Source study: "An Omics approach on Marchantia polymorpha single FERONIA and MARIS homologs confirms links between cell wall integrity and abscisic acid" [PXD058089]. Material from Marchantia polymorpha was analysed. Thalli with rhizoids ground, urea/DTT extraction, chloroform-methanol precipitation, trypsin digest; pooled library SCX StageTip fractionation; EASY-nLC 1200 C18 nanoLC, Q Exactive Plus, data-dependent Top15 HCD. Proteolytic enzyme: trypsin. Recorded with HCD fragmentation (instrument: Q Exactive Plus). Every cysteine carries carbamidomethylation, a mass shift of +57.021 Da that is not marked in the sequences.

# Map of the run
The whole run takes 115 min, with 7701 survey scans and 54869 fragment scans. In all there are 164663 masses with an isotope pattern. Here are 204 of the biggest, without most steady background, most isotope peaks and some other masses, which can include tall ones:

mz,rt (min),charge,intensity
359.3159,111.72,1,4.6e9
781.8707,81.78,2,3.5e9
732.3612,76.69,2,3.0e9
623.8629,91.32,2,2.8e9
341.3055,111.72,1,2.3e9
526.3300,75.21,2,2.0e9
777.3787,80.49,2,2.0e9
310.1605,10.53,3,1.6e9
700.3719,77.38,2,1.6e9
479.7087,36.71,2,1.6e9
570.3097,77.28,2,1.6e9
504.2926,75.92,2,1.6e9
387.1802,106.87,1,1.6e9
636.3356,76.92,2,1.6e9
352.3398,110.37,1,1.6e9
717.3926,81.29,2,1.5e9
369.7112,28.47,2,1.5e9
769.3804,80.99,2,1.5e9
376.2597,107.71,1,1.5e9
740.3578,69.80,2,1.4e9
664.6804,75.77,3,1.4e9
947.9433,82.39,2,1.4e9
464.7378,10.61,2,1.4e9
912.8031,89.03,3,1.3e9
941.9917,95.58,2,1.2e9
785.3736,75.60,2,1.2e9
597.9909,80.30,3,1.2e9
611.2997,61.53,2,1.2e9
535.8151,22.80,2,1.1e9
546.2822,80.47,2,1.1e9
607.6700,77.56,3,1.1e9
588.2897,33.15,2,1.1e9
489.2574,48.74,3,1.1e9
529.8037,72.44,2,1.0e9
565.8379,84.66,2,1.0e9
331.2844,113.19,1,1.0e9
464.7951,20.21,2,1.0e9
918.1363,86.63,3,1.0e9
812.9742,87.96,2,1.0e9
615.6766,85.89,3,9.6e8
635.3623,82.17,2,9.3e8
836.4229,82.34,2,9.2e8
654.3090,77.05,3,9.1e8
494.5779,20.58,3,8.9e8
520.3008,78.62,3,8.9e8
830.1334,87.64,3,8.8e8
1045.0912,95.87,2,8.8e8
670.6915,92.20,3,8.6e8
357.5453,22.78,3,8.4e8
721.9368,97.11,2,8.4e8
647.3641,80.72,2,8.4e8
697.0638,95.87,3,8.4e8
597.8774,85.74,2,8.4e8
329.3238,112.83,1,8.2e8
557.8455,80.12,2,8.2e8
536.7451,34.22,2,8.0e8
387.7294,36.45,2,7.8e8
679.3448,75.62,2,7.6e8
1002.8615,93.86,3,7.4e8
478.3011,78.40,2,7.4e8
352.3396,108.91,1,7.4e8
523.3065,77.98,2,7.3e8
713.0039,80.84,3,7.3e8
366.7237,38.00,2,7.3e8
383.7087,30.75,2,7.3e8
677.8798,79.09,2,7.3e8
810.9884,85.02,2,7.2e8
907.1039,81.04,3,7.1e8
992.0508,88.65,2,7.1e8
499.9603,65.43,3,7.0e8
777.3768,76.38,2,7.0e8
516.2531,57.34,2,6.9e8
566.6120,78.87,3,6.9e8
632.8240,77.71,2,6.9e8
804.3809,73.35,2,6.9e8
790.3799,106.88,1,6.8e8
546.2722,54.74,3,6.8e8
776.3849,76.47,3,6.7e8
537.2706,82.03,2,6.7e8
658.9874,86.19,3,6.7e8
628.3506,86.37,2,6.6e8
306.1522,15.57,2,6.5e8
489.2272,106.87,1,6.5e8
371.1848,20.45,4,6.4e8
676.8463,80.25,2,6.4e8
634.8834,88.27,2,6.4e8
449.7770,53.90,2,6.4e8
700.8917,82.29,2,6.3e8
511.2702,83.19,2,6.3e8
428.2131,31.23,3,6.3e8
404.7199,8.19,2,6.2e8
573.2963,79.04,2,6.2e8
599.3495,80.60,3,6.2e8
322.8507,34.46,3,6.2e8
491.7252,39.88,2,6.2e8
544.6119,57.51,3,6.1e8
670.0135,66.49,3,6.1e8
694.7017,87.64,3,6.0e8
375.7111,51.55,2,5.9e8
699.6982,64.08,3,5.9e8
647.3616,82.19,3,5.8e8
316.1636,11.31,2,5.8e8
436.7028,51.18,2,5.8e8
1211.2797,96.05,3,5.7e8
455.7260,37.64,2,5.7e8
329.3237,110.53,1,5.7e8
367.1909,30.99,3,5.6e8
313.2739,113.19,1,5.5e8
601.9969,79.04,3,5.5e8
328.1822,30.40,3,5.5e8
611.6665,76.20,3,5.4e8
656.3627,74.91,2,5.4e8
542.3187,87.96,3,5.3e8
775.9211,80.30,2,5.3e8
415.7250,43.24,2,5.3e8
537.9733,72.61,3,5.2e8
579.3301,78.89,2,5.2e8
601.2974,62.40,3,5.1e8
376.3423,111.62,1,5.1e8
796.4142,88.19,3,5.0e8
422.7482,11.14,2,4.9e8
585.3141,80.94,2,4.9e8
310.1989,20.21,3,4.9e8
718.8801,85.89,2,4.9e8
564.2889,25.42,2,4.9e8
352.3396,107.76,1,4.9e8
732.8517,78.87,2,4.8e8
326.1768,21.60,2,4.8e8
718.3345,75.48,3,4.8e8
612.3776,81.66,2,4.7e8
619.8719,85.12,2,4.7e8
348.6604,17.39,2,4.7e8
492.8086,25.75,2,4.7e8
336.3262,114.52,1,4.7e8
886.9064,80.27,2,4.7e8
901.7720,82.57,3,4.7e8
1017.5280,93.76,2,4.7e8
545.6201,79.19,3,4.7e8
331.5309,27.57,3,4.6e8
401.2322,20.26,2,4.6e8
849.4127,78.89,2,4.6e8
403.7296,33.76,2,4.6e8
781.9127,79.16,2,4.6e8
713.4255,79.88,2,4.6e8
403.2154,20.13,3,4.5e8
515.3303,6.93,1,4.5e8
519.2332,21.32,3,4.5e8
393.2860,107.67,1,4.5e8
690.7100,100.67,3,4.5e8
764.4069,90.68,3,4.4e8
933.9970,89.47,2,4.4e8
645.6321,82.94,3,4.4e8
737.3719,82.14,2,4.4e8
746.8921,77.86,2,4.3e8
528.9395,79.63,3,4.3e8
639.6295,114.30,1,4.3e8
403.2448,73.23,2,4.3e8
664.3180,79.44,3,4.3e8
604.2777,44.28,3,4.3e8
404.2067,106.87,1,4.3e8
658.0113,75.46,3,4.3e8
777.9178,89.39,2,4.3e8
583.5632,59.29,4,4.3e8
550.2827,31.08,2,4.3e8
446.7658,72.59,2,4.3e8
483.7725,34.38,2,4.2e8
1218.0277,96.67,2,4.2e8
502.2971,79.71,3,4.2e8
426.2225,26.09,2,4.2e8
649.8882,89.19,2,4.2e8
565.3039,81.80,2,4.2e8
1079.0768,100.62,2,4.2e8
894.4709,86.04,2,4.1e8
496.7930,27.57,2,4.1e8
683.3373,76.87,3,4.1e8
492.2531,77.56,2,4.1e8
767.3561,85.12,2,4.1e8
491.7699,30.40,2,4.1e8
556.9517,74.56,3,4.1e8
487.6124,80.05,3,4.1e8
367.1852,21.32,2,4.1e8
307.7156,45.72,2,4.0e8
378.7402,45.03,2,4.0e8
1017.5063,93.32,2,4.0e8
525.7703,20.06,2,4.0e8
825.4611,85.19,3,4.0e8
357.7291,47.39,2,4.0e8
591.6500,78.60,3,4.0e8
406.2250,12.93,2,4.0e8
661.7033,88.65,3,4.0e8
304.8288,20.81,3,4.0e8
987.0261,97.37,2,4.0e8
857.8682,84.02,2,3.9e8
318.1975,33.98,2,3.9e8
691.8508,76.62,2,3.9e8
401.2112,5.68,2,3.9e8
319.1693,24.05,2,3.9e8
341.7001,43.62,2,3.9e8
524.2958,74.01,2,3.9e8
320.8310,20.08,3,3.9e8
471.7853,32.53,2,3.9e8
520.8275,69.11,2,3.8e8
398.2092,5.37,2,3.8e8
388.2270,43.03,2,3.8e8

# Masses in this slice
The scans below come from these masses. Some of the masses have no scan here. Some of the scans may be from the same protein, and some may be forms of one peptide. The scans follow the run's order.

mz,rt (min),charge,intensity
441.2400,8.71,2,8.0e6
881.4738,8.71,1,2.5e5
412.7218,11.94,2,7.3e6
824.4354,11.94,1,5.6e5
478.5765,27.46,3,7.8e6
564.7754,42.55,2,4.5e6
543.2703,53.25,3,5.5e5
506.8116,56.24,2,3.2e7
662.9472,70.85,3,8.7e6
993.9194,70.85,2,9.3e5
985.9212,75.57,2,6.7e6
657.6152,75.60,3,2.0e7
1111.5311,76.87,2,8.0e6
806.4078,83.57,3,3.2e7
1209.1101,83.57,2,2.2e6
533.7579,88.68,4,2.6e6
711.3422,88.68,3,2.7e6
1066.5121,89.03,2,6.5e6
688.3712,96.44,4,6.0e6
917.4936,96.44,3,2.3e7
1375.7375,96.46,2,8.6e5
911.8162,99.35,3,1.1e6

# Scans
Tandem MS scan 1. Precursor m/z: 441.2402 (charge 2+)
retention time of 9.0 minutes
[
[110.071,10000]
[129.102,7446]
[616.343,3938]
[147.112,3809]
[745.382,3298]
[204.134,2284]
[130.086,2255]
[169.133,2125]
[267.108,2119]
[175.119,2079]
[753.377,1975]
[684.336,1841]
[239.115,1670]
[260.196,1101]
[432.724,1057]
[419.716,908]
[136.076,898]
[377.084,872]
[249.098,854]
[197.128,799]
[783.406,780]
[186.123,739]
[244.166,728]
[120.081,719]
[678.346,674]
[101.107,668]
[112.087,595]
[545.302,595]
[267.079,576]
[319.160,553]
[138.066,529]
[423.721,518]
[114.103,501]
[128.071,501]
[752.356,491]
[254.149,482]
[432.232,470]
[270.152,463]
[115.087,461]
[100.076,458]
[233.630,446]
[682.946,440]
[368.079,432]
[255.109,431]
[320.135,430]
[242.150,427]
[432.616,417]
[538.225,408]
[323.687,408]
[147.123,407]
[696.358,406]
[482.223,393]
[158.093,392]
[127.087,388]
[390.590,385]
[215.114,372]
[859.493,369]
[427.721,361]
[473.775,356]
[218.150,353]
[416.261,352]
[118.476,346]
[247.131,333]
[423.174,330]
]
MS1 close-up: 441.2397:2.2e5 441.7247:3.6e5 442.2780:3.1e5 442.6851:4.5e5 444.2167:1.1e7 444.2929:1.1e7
Assignment: KGTIYDGK (very strong)
Explained peaks:
101.107 a1
129.102 y1-H2O
130.086 y1-NH3
136.076 Y immonium
147.112 y1
186.123 b2
204.134 y2
319.160 y3
432.232 precursor-H2O^2
432.724 precursor-NH3^2
482.223 y4
545.302 b5-H2O
678.346 b6
696.358 y6
753.377 y7
Another precursor seems to contribute: HEAEALGR (2+, m/z 441.73): y1 175.119, b2 267.108, y4 416.261, b5 538.225, y6 616.343, y7 745.382

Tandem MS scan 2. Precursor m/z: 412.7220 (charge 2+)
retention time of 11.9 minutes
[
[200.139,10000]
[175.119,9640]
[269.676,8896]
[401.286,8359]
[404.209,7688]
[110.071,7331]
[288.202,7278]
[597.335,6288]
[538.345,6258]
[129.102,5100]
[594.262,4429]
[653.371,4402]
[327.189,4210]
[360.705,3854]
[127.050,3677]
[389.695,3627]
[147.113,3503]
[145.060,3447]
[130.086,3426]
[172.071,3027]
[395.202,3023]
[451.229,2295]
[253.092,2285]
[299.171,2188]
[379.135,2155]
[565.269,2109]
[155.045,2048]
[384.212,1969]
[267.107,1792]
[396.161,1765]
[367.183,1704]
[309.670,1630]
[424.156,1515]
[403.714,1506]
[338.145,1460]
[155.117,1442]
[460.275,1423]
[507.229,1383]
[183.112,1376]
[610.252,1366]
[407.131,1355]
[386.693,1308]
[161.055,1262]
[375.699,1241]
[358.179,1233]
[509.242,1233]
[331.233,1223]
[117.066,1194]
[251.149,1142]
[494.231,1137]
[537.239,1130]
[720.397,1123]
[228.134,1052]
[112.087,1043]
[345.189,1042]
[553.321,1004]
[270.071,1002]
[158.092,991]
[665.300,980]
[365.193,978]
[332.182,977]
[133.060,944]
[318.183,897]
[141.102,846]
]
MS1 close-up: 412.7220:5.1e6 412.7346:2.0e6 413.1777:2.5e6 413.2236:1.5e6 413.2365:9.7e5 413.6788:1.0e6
Assignment: GNDHILR (very strong)
Explained peaks:
110.071 H immonium
112.087 R-NH3 immonium
155.045 b2-NH3
158.092 y1-NH3
172.071 b2
175.119 y1
251.149 internal HI
253.092 internal DH
269.676 y4^2
270.071 b3-NH3
288.202 y2
318.183 y5-H2O^2
327.189 y5^2
375.699 y6-NH3^2
384.212 y6^2
396.161 a4
401.286 y3
403.714 precursor-H2O^2
404.209 precursor-NH3^2
407.131 b4-NH3
424.156 b4
509.242 a5
537.239 b5
538.345 y4
653.371 y5

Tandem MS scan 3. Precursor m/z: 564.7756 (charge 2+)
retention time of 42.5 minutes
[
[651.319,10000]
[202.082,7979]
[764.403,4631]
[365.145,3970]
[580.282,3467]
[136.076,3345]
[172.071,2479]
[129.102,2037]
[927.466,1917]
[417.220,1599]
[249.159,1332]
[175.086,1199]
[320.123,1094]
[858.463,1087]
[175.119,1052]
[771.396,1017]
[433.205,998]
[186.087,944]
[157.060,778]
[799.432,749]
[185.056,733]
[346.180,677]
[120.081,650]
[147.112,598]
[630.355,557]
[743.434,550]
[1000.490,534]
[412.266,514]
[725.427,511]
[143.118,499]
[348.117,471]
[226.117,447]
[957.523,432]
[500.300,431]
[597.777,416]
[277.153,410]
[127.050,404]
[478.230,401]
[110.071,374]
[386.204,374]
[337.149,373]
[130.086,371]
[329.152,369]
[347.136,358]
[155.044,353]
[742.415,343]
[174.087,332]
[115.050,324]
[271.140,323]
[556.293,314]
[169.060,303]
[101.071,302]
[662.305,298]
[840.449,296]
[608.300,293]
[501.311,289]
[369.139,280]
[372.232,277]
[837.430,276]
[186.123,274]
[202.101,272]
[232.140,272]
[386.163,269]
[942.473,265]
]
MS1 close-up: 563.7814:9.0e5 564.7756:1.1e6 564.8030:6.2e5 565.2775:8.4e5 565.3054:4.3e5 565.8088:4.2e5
Assignment: SNYIAYANGR (very strong)
Explained peaks:
136.076 Y immonium
172.071 internal NG
174.087 a2
175.119 y1
185.056 b2-NH3
186.087 internal AN
202.082 b2
232.140 y2
249.159 internal YI-CO
277.153 internal YI
329.152 y3-NH3
337.149 a3
346.180 y3
347.136 b3-H2O
348.117 b3-NH3
365.145 b3
417.220 y4
478.230 b4
580.282 y5
651.319 y6
764.403 y7
927.466 y8

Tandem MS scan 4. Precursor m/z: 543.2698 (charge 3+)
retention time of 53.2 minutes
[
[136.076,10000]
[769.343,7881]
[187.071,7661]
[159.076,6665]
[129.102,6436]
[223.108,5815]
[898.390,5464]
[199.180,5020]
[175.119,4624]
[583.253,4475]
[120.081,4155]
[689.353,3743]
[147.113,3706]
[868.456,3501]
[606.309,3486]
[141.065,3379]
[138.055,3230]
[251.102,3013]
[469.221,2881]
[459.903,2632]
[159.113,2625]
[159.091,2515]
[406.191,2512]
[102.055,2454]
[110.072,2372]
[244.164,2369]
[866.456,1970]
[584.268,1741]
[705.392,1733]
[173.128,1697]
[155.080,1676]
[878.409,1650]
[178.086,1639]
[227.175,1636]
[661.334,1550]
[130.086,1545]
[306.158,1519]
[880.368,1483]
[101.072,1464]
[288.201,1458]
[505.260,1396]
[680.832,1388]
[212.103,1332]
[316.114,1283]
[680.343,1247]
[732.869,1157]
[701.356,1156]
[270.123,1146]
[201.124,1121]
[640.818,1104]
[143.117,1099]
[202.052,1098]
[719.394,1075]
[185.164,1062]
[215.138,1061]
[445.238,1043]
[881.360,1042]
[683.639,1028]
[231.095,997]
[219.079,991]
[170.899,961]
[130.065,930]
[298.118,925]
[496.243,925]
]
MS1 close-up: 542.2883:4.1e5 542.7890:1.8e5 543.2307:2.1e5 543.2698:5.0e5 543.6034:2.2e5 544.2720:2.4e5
Assignment: YSPDGNKFITVGSDK (very strong)
Explained peaks:
120.081 F immonium
129.102 y1-H2O
130.086 y1-NH3
136.076 Y immonium
147.113 y1
223.108 a2
251.102 b2
406.191 y4
459.903 y13^3
505.260 y5
606.309 y6
680.343 y13-H2O^2
689.353 y13^2
719.394 y7
732.869 y14^2
866.456 y8
Another precursor seems to contribute: GEEWNYMR (2+, m/z 542.73): y1 175.119, b2 187.071, y2 306.158, b3 316.114, y3 469.221, y5 769.343, y6 898.390

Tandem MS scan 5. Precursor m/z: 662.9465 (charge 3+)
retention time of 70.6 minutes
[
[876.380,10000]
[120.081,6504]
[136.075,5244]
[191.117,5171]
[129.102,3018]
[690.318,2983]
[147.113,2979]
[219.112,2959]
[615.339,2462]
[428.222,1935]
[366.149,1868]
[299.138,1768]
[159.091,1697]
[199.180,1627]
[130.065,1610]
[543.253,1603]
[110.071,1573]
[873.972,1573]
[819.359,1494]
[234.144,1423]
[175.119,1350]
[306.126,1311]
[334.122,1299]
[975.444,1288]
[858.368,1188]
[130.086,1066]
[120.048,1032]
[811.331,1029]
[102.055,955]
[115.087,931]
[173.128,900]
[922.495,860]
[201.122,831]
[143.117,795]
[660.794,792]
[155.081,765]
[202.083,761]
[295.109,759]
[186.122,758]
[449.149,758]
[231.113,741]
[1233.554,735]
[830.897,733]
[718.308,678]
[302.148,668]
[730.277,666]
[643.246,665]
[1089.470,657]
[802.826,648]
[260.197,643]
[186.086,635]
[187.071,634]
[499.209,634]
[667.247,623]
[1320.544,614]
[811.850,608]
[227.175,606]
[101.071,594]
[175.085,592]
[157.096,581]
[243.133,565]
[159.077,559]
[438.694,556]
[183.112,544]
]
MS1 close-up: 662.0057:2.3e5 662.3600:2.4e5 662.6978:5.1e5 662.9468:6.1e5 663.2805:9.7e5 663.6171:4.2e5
Assignment: AFM[+15.9949]WDSGSNVGEFDGHSK (very strong)
Explained peaks:
102.055 E immonium
110.071 H immonium
120.081 F immonium
129.102 y1-H2O
130.086 y1-NH3
147.113 y1
157.096 internal VG
159.077 internal GE-CO
159.091 W immonium
187.071 internal GE
191.117 a2
202.083 internal SN
219.112 b2
234.144 y2
295.109 internal FM[+15.9949]
302.148 b3-CH4SO
306.126 internal M[+15.9949]W-CO
334.122 internal M[+15.9949]W
366.149 b3
428.222 y4
438.694 y8^2
449.149 internal M[+15.9949]WD
543.253 y5
660.794 y13^2
667.247 b5
690.318 y6
718.308 y14^2
802.826 y15-NH3^2
819.359 y7
858.368 y8-H2O
876.380 y8
975.444 y9
1233.554 y12

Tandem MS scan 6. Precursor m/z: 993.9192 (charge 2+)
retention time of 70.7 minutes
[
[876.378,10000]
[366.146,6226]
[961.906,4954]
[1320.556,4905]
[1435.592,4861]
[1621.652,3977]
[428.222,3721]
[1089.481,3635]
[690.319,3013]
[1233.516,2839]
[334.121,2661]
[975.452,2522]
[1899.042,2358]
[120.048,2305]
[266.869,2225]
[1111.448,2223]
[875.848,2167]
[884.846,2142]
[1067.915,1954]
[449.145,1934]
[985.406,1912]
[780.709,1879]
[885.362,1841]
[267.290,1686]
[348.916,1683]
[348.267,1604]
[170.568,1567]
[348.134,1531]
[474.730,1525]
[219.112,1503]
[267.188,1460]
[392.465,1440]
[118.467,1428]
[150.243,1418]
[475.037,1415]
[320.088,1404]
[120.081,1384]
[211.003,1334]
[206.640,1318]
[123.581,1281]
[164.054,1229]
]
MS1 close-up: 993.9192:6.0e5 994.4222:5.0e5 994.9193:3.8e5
The same neutral mass as scan 5, in a different charge state and at about the same time. Shared peaks include scan 5's b2, b3, y4, y6, y8 and y9.
Assignment: AFM[+15.9949]WDSGSNVGEFDGHSK (very strong)
Explained peaks:
120.081 F immonium
219.112 b2
334.121 internal M[+15.9949]W
348.134 b3-H2O
366.146 b3
428.222 y4
449.145 internal M[+15.9949]WD
690.319 y6
875.848 y16-H2O^2
876.378 y8
884.846 y16^2
975.452 y9
985.406 precursor-NH3^2
1089.481 y10
1111.448 b10
1233.516 b12-CH4SO
1320.556 y13
1435.592 y14

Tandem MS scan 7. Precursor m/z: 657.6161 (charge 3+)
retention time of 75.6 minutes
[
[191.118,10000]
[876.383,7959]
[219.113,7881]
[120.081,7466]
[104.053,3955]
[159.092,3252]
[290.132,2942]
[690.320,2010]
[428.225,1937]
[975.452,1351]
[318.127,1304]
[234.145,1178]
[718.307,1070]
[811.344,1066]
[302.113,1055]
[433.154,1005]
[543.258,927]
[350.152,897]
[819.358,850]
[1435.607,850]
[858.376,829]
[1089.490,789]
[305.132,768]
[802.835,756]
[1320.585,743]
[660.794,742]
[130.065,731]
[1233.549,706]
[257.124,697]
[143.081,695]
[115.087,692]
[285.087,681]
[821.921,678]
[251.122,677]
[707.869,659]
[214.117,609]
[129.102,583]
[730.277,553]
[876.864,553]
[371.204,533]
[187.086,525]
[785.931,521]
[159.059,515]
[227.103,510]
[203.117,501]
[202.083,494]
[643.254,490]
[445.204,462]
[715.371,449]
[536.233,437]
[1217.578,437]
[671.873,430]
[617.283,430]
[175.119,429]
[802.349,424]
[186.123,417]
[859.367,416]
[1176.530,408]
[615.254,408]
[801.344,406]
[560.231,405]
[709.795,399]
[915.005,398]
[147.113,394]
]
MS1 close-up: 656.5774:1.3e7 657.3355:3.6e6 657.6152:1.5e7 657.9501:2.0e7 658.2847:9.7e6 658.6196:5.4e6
Relative to scan 5, the neutral mass is about 15.99 Da lighter. Recurring here: scan 5's y4, y6, y7, y8, y9, y12, y13^2 and y14^2. Shifted by that mass: scan 5's b3 to 350.152.
Assignment: AFMWDSGSNVGEFDGHSK (very strong)
Explained peaks:
104.053 M immonium
120.081 F immonium
129.102 y1-H2O
147.113 y1
159.092 W immonium
186.123 internal NV-CO
191.118 a2
202.083 internal SN
214.117 internal NV
219.113 b2
234.145 y2
290.132 internal MW-CO
302.113 internal WD
318.127 internal MW
350.152 b3
371.204 y3
428.225 y4
433.154 internal MWD
536.233 b4
617.283 y12^2
660.794 y13^2
690.320 y6
709.795 y14-NH3^2
718.307 y14^2
801.344 y7-H2O
802.835 y15-NH3^2
811.344 y15^2
819.358 y7
858.376 y8-H2O
876.383 y8
876.864 y16^2
975.452 y9
1089.490 y10
1176.530 y11
1233.549 y12
1320.585 y13
1435.607 y14

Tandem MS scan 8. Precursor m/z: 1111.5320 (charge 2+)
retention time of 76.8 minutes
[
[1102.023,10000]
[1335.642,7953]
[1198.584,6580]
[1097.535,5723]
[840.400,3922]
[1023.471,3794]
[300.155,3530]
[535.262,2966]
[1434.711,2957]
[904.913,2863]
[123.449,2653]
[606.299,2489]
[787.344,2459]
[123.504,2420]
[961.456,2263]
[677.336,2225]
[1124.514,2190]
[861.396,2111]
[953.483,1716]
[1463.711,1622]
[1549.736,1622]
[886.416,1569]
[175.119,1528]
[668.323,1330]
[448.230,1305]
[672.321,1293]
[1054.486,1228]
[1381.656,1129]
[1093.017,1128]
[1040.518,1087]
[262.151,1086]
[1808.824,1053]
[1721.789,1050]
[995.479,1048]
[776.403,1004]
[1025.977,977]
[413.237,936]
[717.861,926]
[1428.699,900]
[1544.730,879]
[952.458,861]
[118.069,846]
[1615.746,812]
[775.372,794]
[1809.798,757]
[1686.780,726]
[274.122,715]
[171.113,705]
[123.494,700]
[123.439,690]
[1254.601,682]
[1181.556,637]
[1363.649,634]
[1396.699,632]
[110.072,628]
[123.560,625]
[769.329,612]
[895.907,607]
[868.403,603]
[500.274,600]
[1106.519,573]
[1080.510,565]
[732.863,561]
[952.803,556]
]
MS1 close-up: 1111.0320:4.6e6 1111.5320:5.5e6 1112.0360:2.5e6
Assignment: LGELSGDDVHTGSIYAASWSR selected as M+1 (very strong)
Explained peaks:
110.072 H immonium
171.113 b2
175.119 y1
262.151 y2
300.155 b3
413.237 b4
448.230 y3
500.274 b5
535.262 y4
606.299 y5
668.323 y12^2
672.321 b7
677.336 y6
717.861 y13^2
769.329 b8-H2O
775.372 y14^2
787.344 b8
840.400 y7
861.396 y16^2
868.403 b9-H2O
886.416 b9
895.907 y17-H2O^2
904.913 y17^2
952.458 y18-H2O^2
953.483 y8
961.456 y18^2
995.479 a10
1023.471 b10
1025.977 y19^2
1040.518 y9
1054.486 y20^2
1080.510 y10-NH3
1097.535 y10
1102.023 precursor-H2O^2
1106.519 b11-H2O
1124.514 b11
1198.584 y11
1335.642 y12
1363.649 b14-H2O
1381.656 b14
1434.711 y13
1544.730 b15
1549.736 y14
1615.746 b16
1686.780 b17
1721.789 y16
1808.824 y17

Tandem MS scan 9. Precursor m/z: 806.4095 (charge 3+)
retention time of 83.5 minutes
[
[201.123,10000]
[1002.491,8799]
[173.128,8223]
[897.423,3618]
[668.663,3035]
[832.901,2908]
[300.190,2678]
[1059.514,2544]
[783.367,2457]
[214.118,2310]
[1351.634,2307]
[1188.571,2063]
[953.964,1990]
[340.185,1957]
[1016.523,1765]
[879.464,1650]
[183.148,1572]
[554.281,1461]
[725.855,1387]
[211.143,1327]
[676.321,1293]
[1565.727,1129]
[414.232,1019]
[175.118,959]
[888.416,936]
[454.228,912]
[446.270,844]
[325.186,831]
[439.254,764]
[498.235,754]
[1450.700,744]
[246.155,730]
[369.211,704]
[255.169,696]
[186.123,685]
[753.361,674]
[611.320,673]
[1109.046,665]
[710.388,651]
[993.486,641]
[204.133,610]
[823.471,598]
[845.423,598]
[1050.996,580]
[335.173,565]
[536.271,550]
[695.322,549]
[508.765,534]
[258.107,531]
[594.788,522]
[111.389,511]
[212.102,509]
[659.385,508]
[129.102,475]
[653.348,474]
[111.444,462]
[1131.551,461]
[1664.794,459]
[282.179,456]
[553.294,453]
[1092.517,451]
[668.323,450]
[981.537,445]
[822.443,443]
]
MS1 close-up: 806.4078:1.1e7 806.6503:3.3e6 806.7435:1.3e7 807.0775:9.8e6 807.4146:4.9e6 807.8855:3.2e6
Assignment: SLVNPLEVDVYGDHGYNVTVAR (very strong)
Explained peaks:
173.128 a2
175.118 y1
183.148 internal PL-CO
186.123 internal VN-CO
201.123 b2
211.143 internal PL
212.102 internal NP
214.118 internal VN
246.155 y2
282.179 b3-H2O
300.190 b3
325.186 internal NPL
340.185 internal PLE
414.232 b4
439.254 internal PLEV
446.270 y4
454.228 internal NPLE
508.765 y9^2
554.281 internal PLEVD
594.788 y11^2
653.348 internal PLEVDV
659.385 y6
676.321 y12^2
725.855 y13^2
783.367 y14^2
822.443 y7
832.901 y15^2
879.464 y8
888.416 y16-H2O^2
897.423 y16^2
953.964 y17^2
993.486 y18-H2O^2
1002.491 y18^2
1016.523 y9
1050.996 y19-NH3^2
1059.514 y19^2
1109.046 y20^2
1131.551 y10
1188.571 y11
1351.634 y12
1450.700 y13
1565.727 y14
1664.794 y15

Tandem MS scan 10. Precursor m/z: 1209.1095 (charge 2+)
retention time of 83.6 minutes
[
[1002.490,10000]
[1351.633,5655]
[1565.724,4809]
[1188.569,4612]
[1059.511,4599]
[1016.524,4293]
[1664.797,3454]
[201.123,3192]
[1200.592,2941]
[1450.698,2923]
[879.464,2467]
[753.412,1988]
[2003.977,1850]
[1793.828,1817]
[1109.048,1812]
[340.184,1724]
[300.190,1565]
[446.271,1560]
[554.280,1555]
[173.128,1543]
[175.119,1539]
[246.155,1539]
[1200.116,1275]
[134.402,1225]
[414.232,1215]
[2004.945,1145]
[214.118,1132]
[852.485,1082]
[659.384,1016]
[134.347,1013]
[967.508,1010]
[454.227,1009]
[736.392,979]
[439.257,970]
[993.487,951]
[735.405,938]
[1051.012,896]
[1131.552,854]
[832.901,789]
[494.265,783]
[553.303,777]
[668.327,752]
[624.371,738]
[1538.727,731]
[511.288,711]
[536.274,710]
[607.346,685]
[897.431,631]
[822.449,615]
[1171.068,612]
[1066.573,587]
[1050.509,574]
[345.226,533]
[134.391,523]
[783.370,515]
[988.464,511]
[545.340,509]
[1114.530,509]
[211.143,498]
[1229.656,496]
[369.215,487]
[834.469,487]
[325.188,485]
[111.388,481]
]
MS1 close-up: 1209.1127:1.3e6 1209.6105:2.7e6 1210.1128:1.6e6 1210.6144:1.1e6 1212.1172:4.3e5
The same neutral mass as scan 9, at another charge and at about the same time. Recurring here: that scan's y14, y14^2, y15, y15^2, y16^2, y18^2, y19^2 and y20^2.
Assignment: SLVNPLEVDVYGDHGYNVTVAR (very strong)
Explained peaks:
173.128 a2
175.119 y1
201.123 b2
211.143 internal PL
214.118 internal VN
246.155 y2
300.190 b3
325.188 internal NPL
340.184 internal PLE
345.226 y3
414.232 b4
439.257 internal PLEV
446.271 y4
454.227 internal NPLE
494.265 b5-NH3
511.288 b5
545.340 y5
554.280 internal PLEVD
607.346 b6-NH3
624.371 b6
659.384 y6
735.405 b7-H2O
736.392 b7-NH3
753.412 b7
783.370 y14^2
822.449 y7
832.901 y15^2
834.469 b8-H2O
852.485 b8
879.464 y8
897.431 y16^2
967.508 b9
993.487 y18-H2O^2
1002.490 y18^2
1016.524 y9
1050.509 y19-H2O^2
1051.012 y19-NH3^2
1059.511 y19^2
1066.573 b10
1109.048 y20^2
1114.530 y10-NH3
1131.552 y10
1188.569 y11
1200.116 precursor-H2O^2
1200.592 precursor-NH3^2
1351.633 y12
1450.698 y13
1538.727 b14
1565.724 y14
1664.797 y15
1793.828 y16
2003.977 y18

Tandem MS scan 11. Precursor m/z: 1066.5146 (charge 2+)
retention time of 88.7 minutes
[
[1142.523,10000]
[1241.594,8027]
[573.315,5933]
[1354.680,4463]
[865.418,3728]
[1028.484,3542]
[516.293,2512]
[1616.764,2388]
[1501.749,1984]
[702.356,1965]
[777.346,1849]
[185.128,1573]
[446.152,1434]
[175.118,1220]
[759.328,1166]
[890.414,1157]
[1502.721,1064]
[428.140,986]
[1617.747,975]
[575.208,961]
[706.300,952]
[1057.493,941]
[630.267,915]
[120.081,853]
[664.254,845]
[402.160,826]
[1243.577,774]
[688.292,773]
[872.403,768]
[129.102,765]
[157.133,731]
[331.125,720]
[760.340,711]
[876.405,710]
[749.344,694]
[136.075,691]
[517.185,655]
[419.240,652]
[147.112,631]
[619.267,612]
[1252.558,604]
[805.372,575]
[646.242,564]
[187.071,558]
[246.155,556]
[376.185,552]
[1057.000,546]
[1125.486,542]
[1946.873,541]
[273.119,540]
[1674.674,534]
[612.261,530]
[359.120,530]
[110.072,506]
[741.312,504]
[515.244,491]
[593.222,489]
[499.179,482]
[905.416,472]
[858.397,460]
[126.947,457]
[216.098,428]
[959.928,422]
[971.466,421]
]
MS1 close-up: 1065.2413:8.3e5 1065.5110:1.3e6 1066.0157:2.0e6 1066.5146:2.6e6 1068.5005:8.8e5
Assignment: IASGGEDFLVNYYEGPPFR selected as M+1 (very strong)
Explained peaks:
120.081 F immonium
136.075 Y immonium
157.133 a2
175.118 y1
185.128 b2
187.071 internal GE
216.098 internal ASG
273.119 internal ASGG
331.125 internal SGGE
359.120 internal GGED
376.185 internal DFL
419.240 y3
515.244 b6
516.293 y4
573.315 y5
612.261 b7-H2O
630.267 b7
702.356 y6
749.344 a8
759.328 b8-H2O
777.346 b8
865.418 y7
872.403 b9-H2O
890.414 b9
971.466 b10-H2O
1028.484 y8
1057.000 precursor-H2O^2
1057.493 precursor-NH3^2
1125.486 y9-NH3
1142.523 y9
1241.594 y10
1354.680 y11
1501.749 y12
1616.764 y13
1946.873 y17

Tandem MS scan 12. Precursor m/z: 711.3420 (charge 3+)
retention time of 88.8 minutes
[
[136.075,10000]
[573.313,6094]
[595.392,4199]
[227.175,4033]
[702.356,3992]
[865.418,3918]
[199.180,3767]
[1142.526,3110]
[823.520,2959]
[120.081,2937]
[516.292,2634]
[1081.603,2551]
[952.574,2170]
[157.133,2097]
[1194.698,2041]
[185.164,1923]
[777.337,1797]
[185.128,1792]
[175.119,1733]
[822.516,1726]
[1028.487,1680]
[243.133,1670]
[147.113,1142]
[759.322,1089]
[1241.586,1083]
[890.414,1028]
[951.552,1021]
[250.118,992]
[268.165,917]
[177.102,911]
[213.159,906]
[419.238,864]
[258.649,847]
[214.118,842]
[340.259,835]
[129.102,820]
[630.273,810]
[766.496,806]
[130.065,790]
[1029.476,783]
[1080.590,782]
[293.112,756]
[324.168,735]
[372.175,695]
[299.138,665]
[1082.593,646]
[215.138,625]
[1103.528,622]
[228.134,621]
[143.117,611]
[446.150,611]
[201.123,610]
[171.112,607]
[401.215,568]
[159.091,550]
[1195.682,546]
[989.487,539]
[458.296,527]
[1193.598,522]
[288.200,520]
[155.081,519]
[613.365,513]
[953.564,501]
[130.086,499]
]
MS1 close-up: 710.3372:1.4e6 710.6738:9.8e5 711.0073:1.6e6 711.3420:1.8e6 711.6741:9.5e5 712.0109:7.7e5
Assignment: IASGGEDFLVNYYEGPPFR selected as M+1 (very strong)
Explained peaks:
120.081 F immonium
136.075 Y immonium
155.081 internal GP
157.133 a2
175.119 y1
185.128 b2
185.164 internal LV-CO
213.159 internal LV
214.118 internal VN
258.649 y4^2
293.112 internal YE
419.238 y3
516.292 y4
573.313 y5
630.273 b7
702.356 y6
759.322 b8-H2O
777.337 b8
865.418 y7
890.414 b9
989.487 b10
1028.487 y8
1103.528 b11
1142.526 y9
1241.586 y10

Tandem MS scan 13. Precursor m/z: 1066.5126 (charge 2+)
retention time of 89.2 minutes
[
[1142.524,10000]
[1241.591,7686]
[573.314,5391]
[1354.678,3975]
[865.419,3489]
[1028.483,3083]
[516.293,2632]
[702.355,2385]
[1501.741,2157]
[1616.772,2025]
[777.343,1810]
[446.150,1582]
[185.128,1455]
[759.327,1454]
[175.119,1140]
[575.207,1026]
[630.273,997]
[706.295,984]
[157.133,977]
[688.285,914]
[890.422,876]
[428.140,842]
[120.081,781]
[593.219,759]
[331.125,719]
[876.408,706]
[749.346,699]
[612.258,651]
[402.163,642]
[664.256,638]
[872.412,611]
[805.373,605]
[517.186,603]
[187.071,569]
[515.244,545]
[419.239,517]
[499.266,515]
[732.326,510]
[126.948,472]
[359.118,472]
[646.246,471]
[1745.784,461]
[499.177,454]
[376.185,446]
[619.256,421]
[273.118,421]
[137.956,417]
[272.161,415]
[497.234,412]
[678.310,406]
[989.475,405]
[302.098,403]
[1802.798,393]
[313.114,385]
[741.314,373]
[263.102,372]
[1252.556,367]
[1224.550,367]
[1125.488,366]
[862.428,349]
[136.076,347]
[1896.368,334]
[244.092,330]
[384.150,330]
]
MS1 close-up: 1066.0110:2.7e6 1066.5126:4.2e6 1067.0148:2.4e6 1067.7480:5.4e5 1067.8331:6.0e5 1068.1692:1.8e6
Assignment: IASGGEDFLVNYYEGPPFR selected as M+1 (very strong)
Explained peaks:
120.081 F immonium
136.076 Y immonium
157.133 a2
175.119 y1
185.128 b2
187.071 internal GE
244.092 internal GGE
263.102 internal DF
272.161 b3
273.118 internal ASGG
302.098 internal GED
331.125 internal SGGE
359.118 internal GGED
376.185 internal DFL
419.239 y3
497.234 b6-H2O
499.266 y4-NH3
515.244 b6
516.293 y4
573.314 y5
612.258 b7-H2O
630.273 b7
702.355 y6
749.346 a8
759.327 b8-H2O
777.343 b8
862.428 a9
865.419 y7
872.412 b9-H2O
890.422 b9
1028.483 y8
1125.488 y9-NH3
1142.524 y9
1241.591 y10
1354.678 y11
1501.741 y12
1616.772 y13

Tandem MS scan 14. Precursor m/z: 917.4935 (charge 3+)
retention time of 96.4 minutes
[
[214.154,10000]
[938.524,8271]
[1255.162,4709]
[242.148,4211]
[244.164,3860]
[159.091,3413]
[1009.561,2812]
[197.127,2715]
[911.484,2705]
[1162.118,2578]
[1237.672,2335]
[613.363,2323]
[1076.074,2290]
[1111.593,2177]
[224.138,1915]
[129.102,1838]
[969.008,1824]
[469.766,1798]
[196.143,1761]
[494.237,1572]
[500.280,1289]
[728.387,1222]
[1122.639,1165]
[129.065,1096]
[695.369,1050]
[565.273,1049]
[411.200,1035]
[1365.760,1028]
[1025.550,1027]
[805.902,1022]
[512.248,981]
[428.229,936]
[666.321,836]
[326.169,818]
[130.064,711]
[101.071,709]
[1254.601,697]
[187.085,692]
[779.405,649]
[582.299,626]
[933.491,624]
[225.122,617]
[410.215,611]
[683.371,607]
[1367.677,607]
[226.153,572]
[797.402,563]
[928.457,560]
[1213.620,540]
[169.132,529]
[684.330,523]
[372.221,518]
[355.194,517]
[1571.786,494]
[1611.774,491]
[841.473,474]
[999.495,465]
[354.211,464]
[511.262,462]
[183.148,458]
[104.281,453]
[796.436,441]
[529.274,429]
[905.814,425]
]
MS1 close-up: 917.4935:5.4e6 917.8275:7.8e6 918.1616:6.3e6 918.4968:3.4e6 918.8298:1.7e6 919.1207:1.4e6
Assignment: QIWTATLAEEELKDLAPLDLGAQPK (very strong)
Explained peaks:
101.071 a1
129.065 internal GA
129.102 y1-H2O
159.091 W immonium
214.154 a2
224.138 b2-H2O
225.122 b2-NH3
226.153 y2-H2O
242.148 b2
244.164 y2
326.169 internal PLD
354.211 y3-H2O
355.194 y3-NH3
372.221 y3
410.215 b3-H2O
411.200 b3-NH3
428.229 b3
469.766 y9^2
500.280 y5
511.262 b4-H2O
512.248 b4-NH3
529.274 b4
582.299 b5-H2O
613.363 y6
684.330 b6-NH3
728.387 y7
796.436 b7-H2O
805.902 b14-H2O^2
841.473 y8
911.484 precursor-H2O^3
933.491 y17^2
938.524 y9
969.008 y18^2
1009.561 y10
1025.550 y19^2
1076.074 y20^2
1111.593 y21^2
1122.639 y11
1162.118 y22^2
1237.672 y12
1254.601 b11-H2O
1255.162 y23^2
1365.760 y13
1367.677 b12-H2O
1611.774 b14-NH3

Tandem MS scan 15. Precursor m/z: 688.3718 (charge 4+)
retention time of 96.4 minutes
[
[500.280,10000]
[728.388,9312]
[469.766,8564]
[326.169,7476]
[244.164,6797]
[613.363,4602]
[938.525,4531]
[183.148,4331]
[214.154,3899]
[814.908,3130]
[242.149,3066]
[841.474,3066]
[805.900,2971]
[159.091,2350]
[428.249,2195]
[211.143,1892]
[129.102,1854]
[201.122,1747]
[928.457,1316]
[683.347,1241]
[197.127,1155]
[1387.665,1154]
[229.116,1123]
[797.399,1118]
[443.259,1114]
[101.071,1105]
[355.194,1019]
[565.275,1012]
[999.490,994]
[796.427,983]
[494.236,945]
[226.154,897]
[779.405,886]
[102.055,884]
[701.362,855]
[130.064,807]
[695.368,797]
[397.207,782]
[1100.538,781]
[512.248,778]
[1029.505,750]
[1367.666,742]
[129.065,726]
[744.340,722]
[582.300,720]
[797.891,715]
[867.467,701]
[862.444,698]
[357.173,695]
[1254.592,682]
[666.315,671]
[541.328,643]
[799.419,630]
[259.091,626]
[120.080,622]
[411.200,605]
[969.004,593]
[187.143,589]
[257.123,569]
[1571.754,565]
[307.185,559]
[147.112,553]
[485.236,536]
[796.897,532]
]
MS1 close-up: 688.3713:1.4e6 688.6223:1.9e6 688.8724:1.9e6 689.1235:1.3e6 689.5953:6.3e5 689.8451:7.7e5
The same neutral mass as scan 14, in a different charge state and at about the same time. The peaks in common include that scan's y2, y5, y6, y7, y8, y9, y9^2 and y18^2.
Assignment: QIWTATLAEEELKDLAPLDLGAQPK (very strong)
Explained peaks:
101.071 a1
102.055 E immonium
129.065 internal GA
129.102 y1-H2O
147.112 y1
159.091 W immonium
183.148 internal PL-CO
201.122 internal DL-CO
211.143 internal PL
214.154 a2
226.154 y2-H2O
229.116 internal DL
242.149 b2
244.164 y2
257.123 internal GAQ
259.091 internal EE
307.185 y6^2
326.169 internal PLD
355.194 y3-NH3
357.173 internal DLGA
397.207 internal DLAP
411.200 b3-NH3
428.249 internal KDLA
443.259 y4
469.766 y9^2
500.280 y5
512.248 b4-NH3
582.300 b5-H2O
613.363 y6
683.347 b6-H2O
701.362 b6
728.388 y7
796.427 b7-H2O
805.900 b14-H2O^2
814.908 b14^2
841.474 y8
862.444 b15-H2O^2
867.467 b8-H2O
938.525 y9
969.004 y18^2
1254.592 b11-H2O
1367.666 b12-H2O

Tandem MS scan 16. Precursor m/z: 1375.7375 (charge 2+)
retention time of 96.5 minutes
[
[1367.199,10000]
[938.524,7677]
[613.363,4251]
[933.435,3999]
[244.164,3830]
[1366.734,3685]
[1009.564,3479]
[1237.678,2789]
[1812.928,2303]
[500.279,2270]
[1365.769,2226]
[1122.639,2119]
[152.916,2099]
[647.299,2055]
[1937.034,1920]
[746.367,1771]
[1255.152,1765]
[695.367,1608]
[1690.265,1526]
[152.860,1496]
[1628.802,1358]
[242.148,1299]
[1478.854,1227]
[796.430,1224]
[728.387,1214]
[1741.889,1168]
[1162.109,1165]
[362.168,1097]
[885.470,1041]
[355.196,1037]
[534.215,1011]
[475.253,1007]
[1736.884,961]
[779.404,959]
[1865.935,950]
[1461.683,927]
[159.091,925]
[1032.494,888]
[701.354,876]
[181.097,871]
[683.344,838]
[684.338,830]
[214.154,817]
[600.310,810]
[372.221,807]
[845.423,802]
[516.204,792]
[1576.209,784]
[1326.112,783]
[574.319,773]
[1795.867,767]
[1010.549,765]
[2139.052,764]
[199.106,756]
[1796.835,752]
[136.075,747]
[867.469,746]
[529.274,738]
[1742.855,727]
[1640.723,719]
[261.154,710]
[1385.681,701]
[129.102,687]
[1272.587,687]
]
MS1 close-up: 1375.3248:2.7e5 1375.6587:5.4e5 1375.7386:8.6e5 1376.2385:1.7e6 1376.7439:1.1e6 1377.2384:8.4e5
The same neutral mass as scan 14, in a different charge state and at about the same time. The peaks in common include that scan's y7, y9, y10, y11, y12, y13, y22^2 and y23^2.
Assignment: QIWTATLAEEELKDLAPLDLGAQPK (very strong)
Explained peaks:
129.102 y1-H2O
159.091 W immonium
214.154 a2
242.148 b2
244.164 y2
355.196 y3-NH3
372.221 y3
500.279 y5
529.274 b4
600.310 b5
613.363 y6
683.344 b6-H2O
684.338 b6-NH3
701.354 b6
728.387 y7
796.430 b7-H2O
867.469 b8-H2O
885.470 b8
938.524 y9
1009.564 y10
1122.639 y11
1162.109 y22^2
1237.678 y12
1255.152 y23^2
1272.587 b11
1365.769 y13
1366.734 precursor-H2O^2
1367.199 precursor-NH3^2
1385.681 b12
1478.854 y14
1628.802 b14
1741.889 b15
1812.928 b16
Another precursor seems to contribute: GDPTYLVVENDGTLATYGINAVCTHLGCVVPFNNAENK (3+, m/z 1374.99): y2 261.154, b5 534.215, b6 647.299, b7 746.367, y8 933.435

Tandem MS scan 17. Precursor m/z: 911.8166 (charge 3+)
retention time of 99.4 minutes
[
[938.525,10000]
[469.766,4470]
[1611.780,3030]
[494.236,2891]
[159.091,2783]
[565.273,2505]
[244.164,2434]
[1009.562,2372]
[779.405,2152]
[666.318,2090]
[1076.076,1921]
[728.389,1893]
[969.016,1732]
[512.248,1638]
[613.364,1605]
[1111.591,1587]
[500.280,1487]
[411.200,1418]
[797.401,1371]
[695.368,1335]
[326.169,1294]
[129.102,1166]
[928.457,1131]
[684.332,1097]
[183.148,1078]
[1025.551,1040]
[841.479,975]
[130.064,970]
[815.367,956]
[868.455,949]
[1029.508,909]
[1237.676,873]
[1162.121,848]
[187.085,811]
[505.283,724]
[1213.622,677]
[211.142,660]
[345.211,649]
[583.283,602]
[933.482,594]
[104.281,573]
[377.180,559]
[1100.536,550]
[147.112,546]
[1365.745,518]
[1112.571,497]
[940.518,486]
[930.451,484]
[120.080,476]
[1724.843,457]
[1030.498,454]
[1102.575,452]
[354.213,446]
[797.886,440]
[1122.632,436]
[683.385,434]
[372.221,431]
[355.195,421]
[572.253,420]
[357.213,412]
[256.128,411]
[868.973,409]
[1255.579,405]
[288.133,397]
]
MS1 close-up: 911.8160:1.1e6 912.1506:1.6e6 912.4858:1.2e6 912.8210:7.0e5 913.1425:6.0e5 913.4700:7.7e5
Relative to scan 15, this peptide measures about 17.03 Da lighter. Shared peaks include that scan's y2, y5, y6, y7, y8, y9, y9^2 and y18^2. Moved by the same mass: that scan's b6 to 684.332.
Assignment: [-17.0265]-QIWTATLAEEELKDLAPLDLGAQPK (very strong)
Explained peaks:
129.102 y1-H2O
147.112 y1
159.091 W immonium
183.148 internal PL-CO
211.142 internal PL
244.164 y2
288.133 internal WT
326.169 internal PLD
354.213 y3-H2O
355.195 y3-NH3
357.213 internal LKD
372.221 y3
411.200 b3
469.766 y9^2
494.236 b4-H2O
500.280 y5
505.283 y10^2
512.248 b4
565.273 b5-H2O
583.283 b5
613.364 y6
666.318 b6-H2O
683.385 y13^2
684.332 b6
728.389 y7
779.405 b7-H2O
797.886 b14-NH3^2
841.479 y8
868.455 b8
868.973 y16^2
933.482 y17^2
938.525 y9
969.016 y18^2
1009.562 y10
1025.551 y19^2
1076.076 y20^2
1111.591 y21^2
1162.121 y22^2
1237.676 y12
1255.579 b11
1611.780 b14

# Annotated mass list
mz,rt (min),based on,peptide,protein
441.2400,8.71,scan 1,KGTIYDGK,Anaphase-promoting complex subunit 4 WD40 domain-containing protein (A0A176VCS9)
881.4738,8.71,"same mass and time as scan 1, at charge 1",KGTIYDGK,Anaphase-promoting complex subunit 4 WD40 domain-containing protein (A0A176VCS9)
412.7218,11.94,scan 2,GNDHILR,Anaphase-promoting complex subunit 4 WD40 domain-containing protein (A0A176VCS9)
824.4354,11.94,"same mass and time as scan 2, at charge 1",GNDHILR,Anaphase-promoting complex subunit 4 WD40 domain-containing protein (A0A176VCS9)
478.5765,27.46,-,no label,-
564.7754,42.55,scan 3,SNYIAYANGR,Anaphase-promoting complex subunit 4 WD40 domain-containing protein (A0A176VCS9)
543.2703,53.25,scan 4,YSPDGNKFITVGSDK,Anaphase-promoting complex subunit 4 WD40 domain-containing protein (A0A176VCS9)
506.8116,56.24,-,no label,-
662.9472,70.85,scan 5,AFM[+15.9949]WDSGSNVGEFDGHSK,Anaphase-promoting complex subunit 4 WD40 domain-containing protein (A0A176VCS9)
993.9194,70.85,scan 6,AFM[+15.9949]WDSGSNVGEFDGHSK,Anaphase-promoting complex subunit 4 WD40 domain-containing protein (A0A176VCS9)
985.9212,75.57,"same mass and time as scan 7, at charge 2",AFMWDSGSNVGEFDGHSK,Anaphase-promoting complex subunit 4 WD40 domain-containing protein (A0A176VCS9)
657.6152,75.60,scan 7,AFMWDSGSNVGEFDGHSK,Anaphase-promoting complex subunit 4 WD40 domain-containing protein (A0A176VCS9)
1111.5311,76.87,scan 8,LGELSGDDVHTGSIYAASWSR selected as M+1,Anaphase-promoting complex subunit 4 WD40 domain-containing protein (A0A176VCS9)
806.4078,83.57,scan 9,SLVNPLEVDVYGDHGYNVTVAR,Anaphase-promoting complex subunit 4 WD40 domain-containing protein (A0A176VCS9)
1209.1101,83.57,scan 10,SLVNPLEVDVYGDHGYNVTVAR,Anaphase-promoting complex subunit 4 WD40 domain-containing protein (A0A176VCS9)
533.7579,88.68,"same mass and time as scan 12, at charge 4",IASGGEDFLVNYYEGPPFR selected as M+1,Anaphase-promoting complex subunit 4 WD40 domain-containing protein (A0A176VCS9)
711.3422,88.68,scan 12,IASGGEDFLVNYYEGPPFR selected as M+1,Anaphase-promoting complex subunit 4 WD40 domain-containing protein (A0A176VCS9)
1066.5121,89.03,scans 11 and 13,IASGGEDFLVNYYEGPPFR selected as M+1,Anaphase-promoting complex subunit 4 WD40 domain-containing protein (A0A176VCS9)
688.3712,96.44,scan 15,QIWTATLAEEELKDLAPLDLGAQPK,Anaphase-promoting complex subunit 4 WD40 domain-containing protein (A0A176VCS9)
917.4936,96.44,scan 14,QIWTATLAEEELKDLAPLDLGAQPK,Anaphase-promoting complex subunit 4 WD40 domain-containing protein (A0A176VCS9)
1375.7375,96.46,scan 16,QIWTATLAEEELKDLAPLDLGAQPK,Anaphase-promoting complex subunit 4 WD40 domain-containing protein (A0A176VCS9)
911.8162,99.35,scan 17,[-17.0265]-QIWTATLAEEELKDLAPLDLGAQPK,Anaphase-promoting complex subunit 4 WD40 domain-containing protein (A0A176VCS9)

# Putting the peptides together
- Scans 1, 2, 3, 4, 5, 6, 7, 8, 9, 10, 11, 12, 13, 14, 15, 16 and 17: 9 peptides of Anaphase-promoting complex subunit 4 WD40 domain-containing protein (AXG93_4448s1090, A0A176VCS9). These scans cover residues 28-37, 43-64, 87-93, 129-146, 161-179, 230-252, 257-277 and 424-448 of its 645 residues.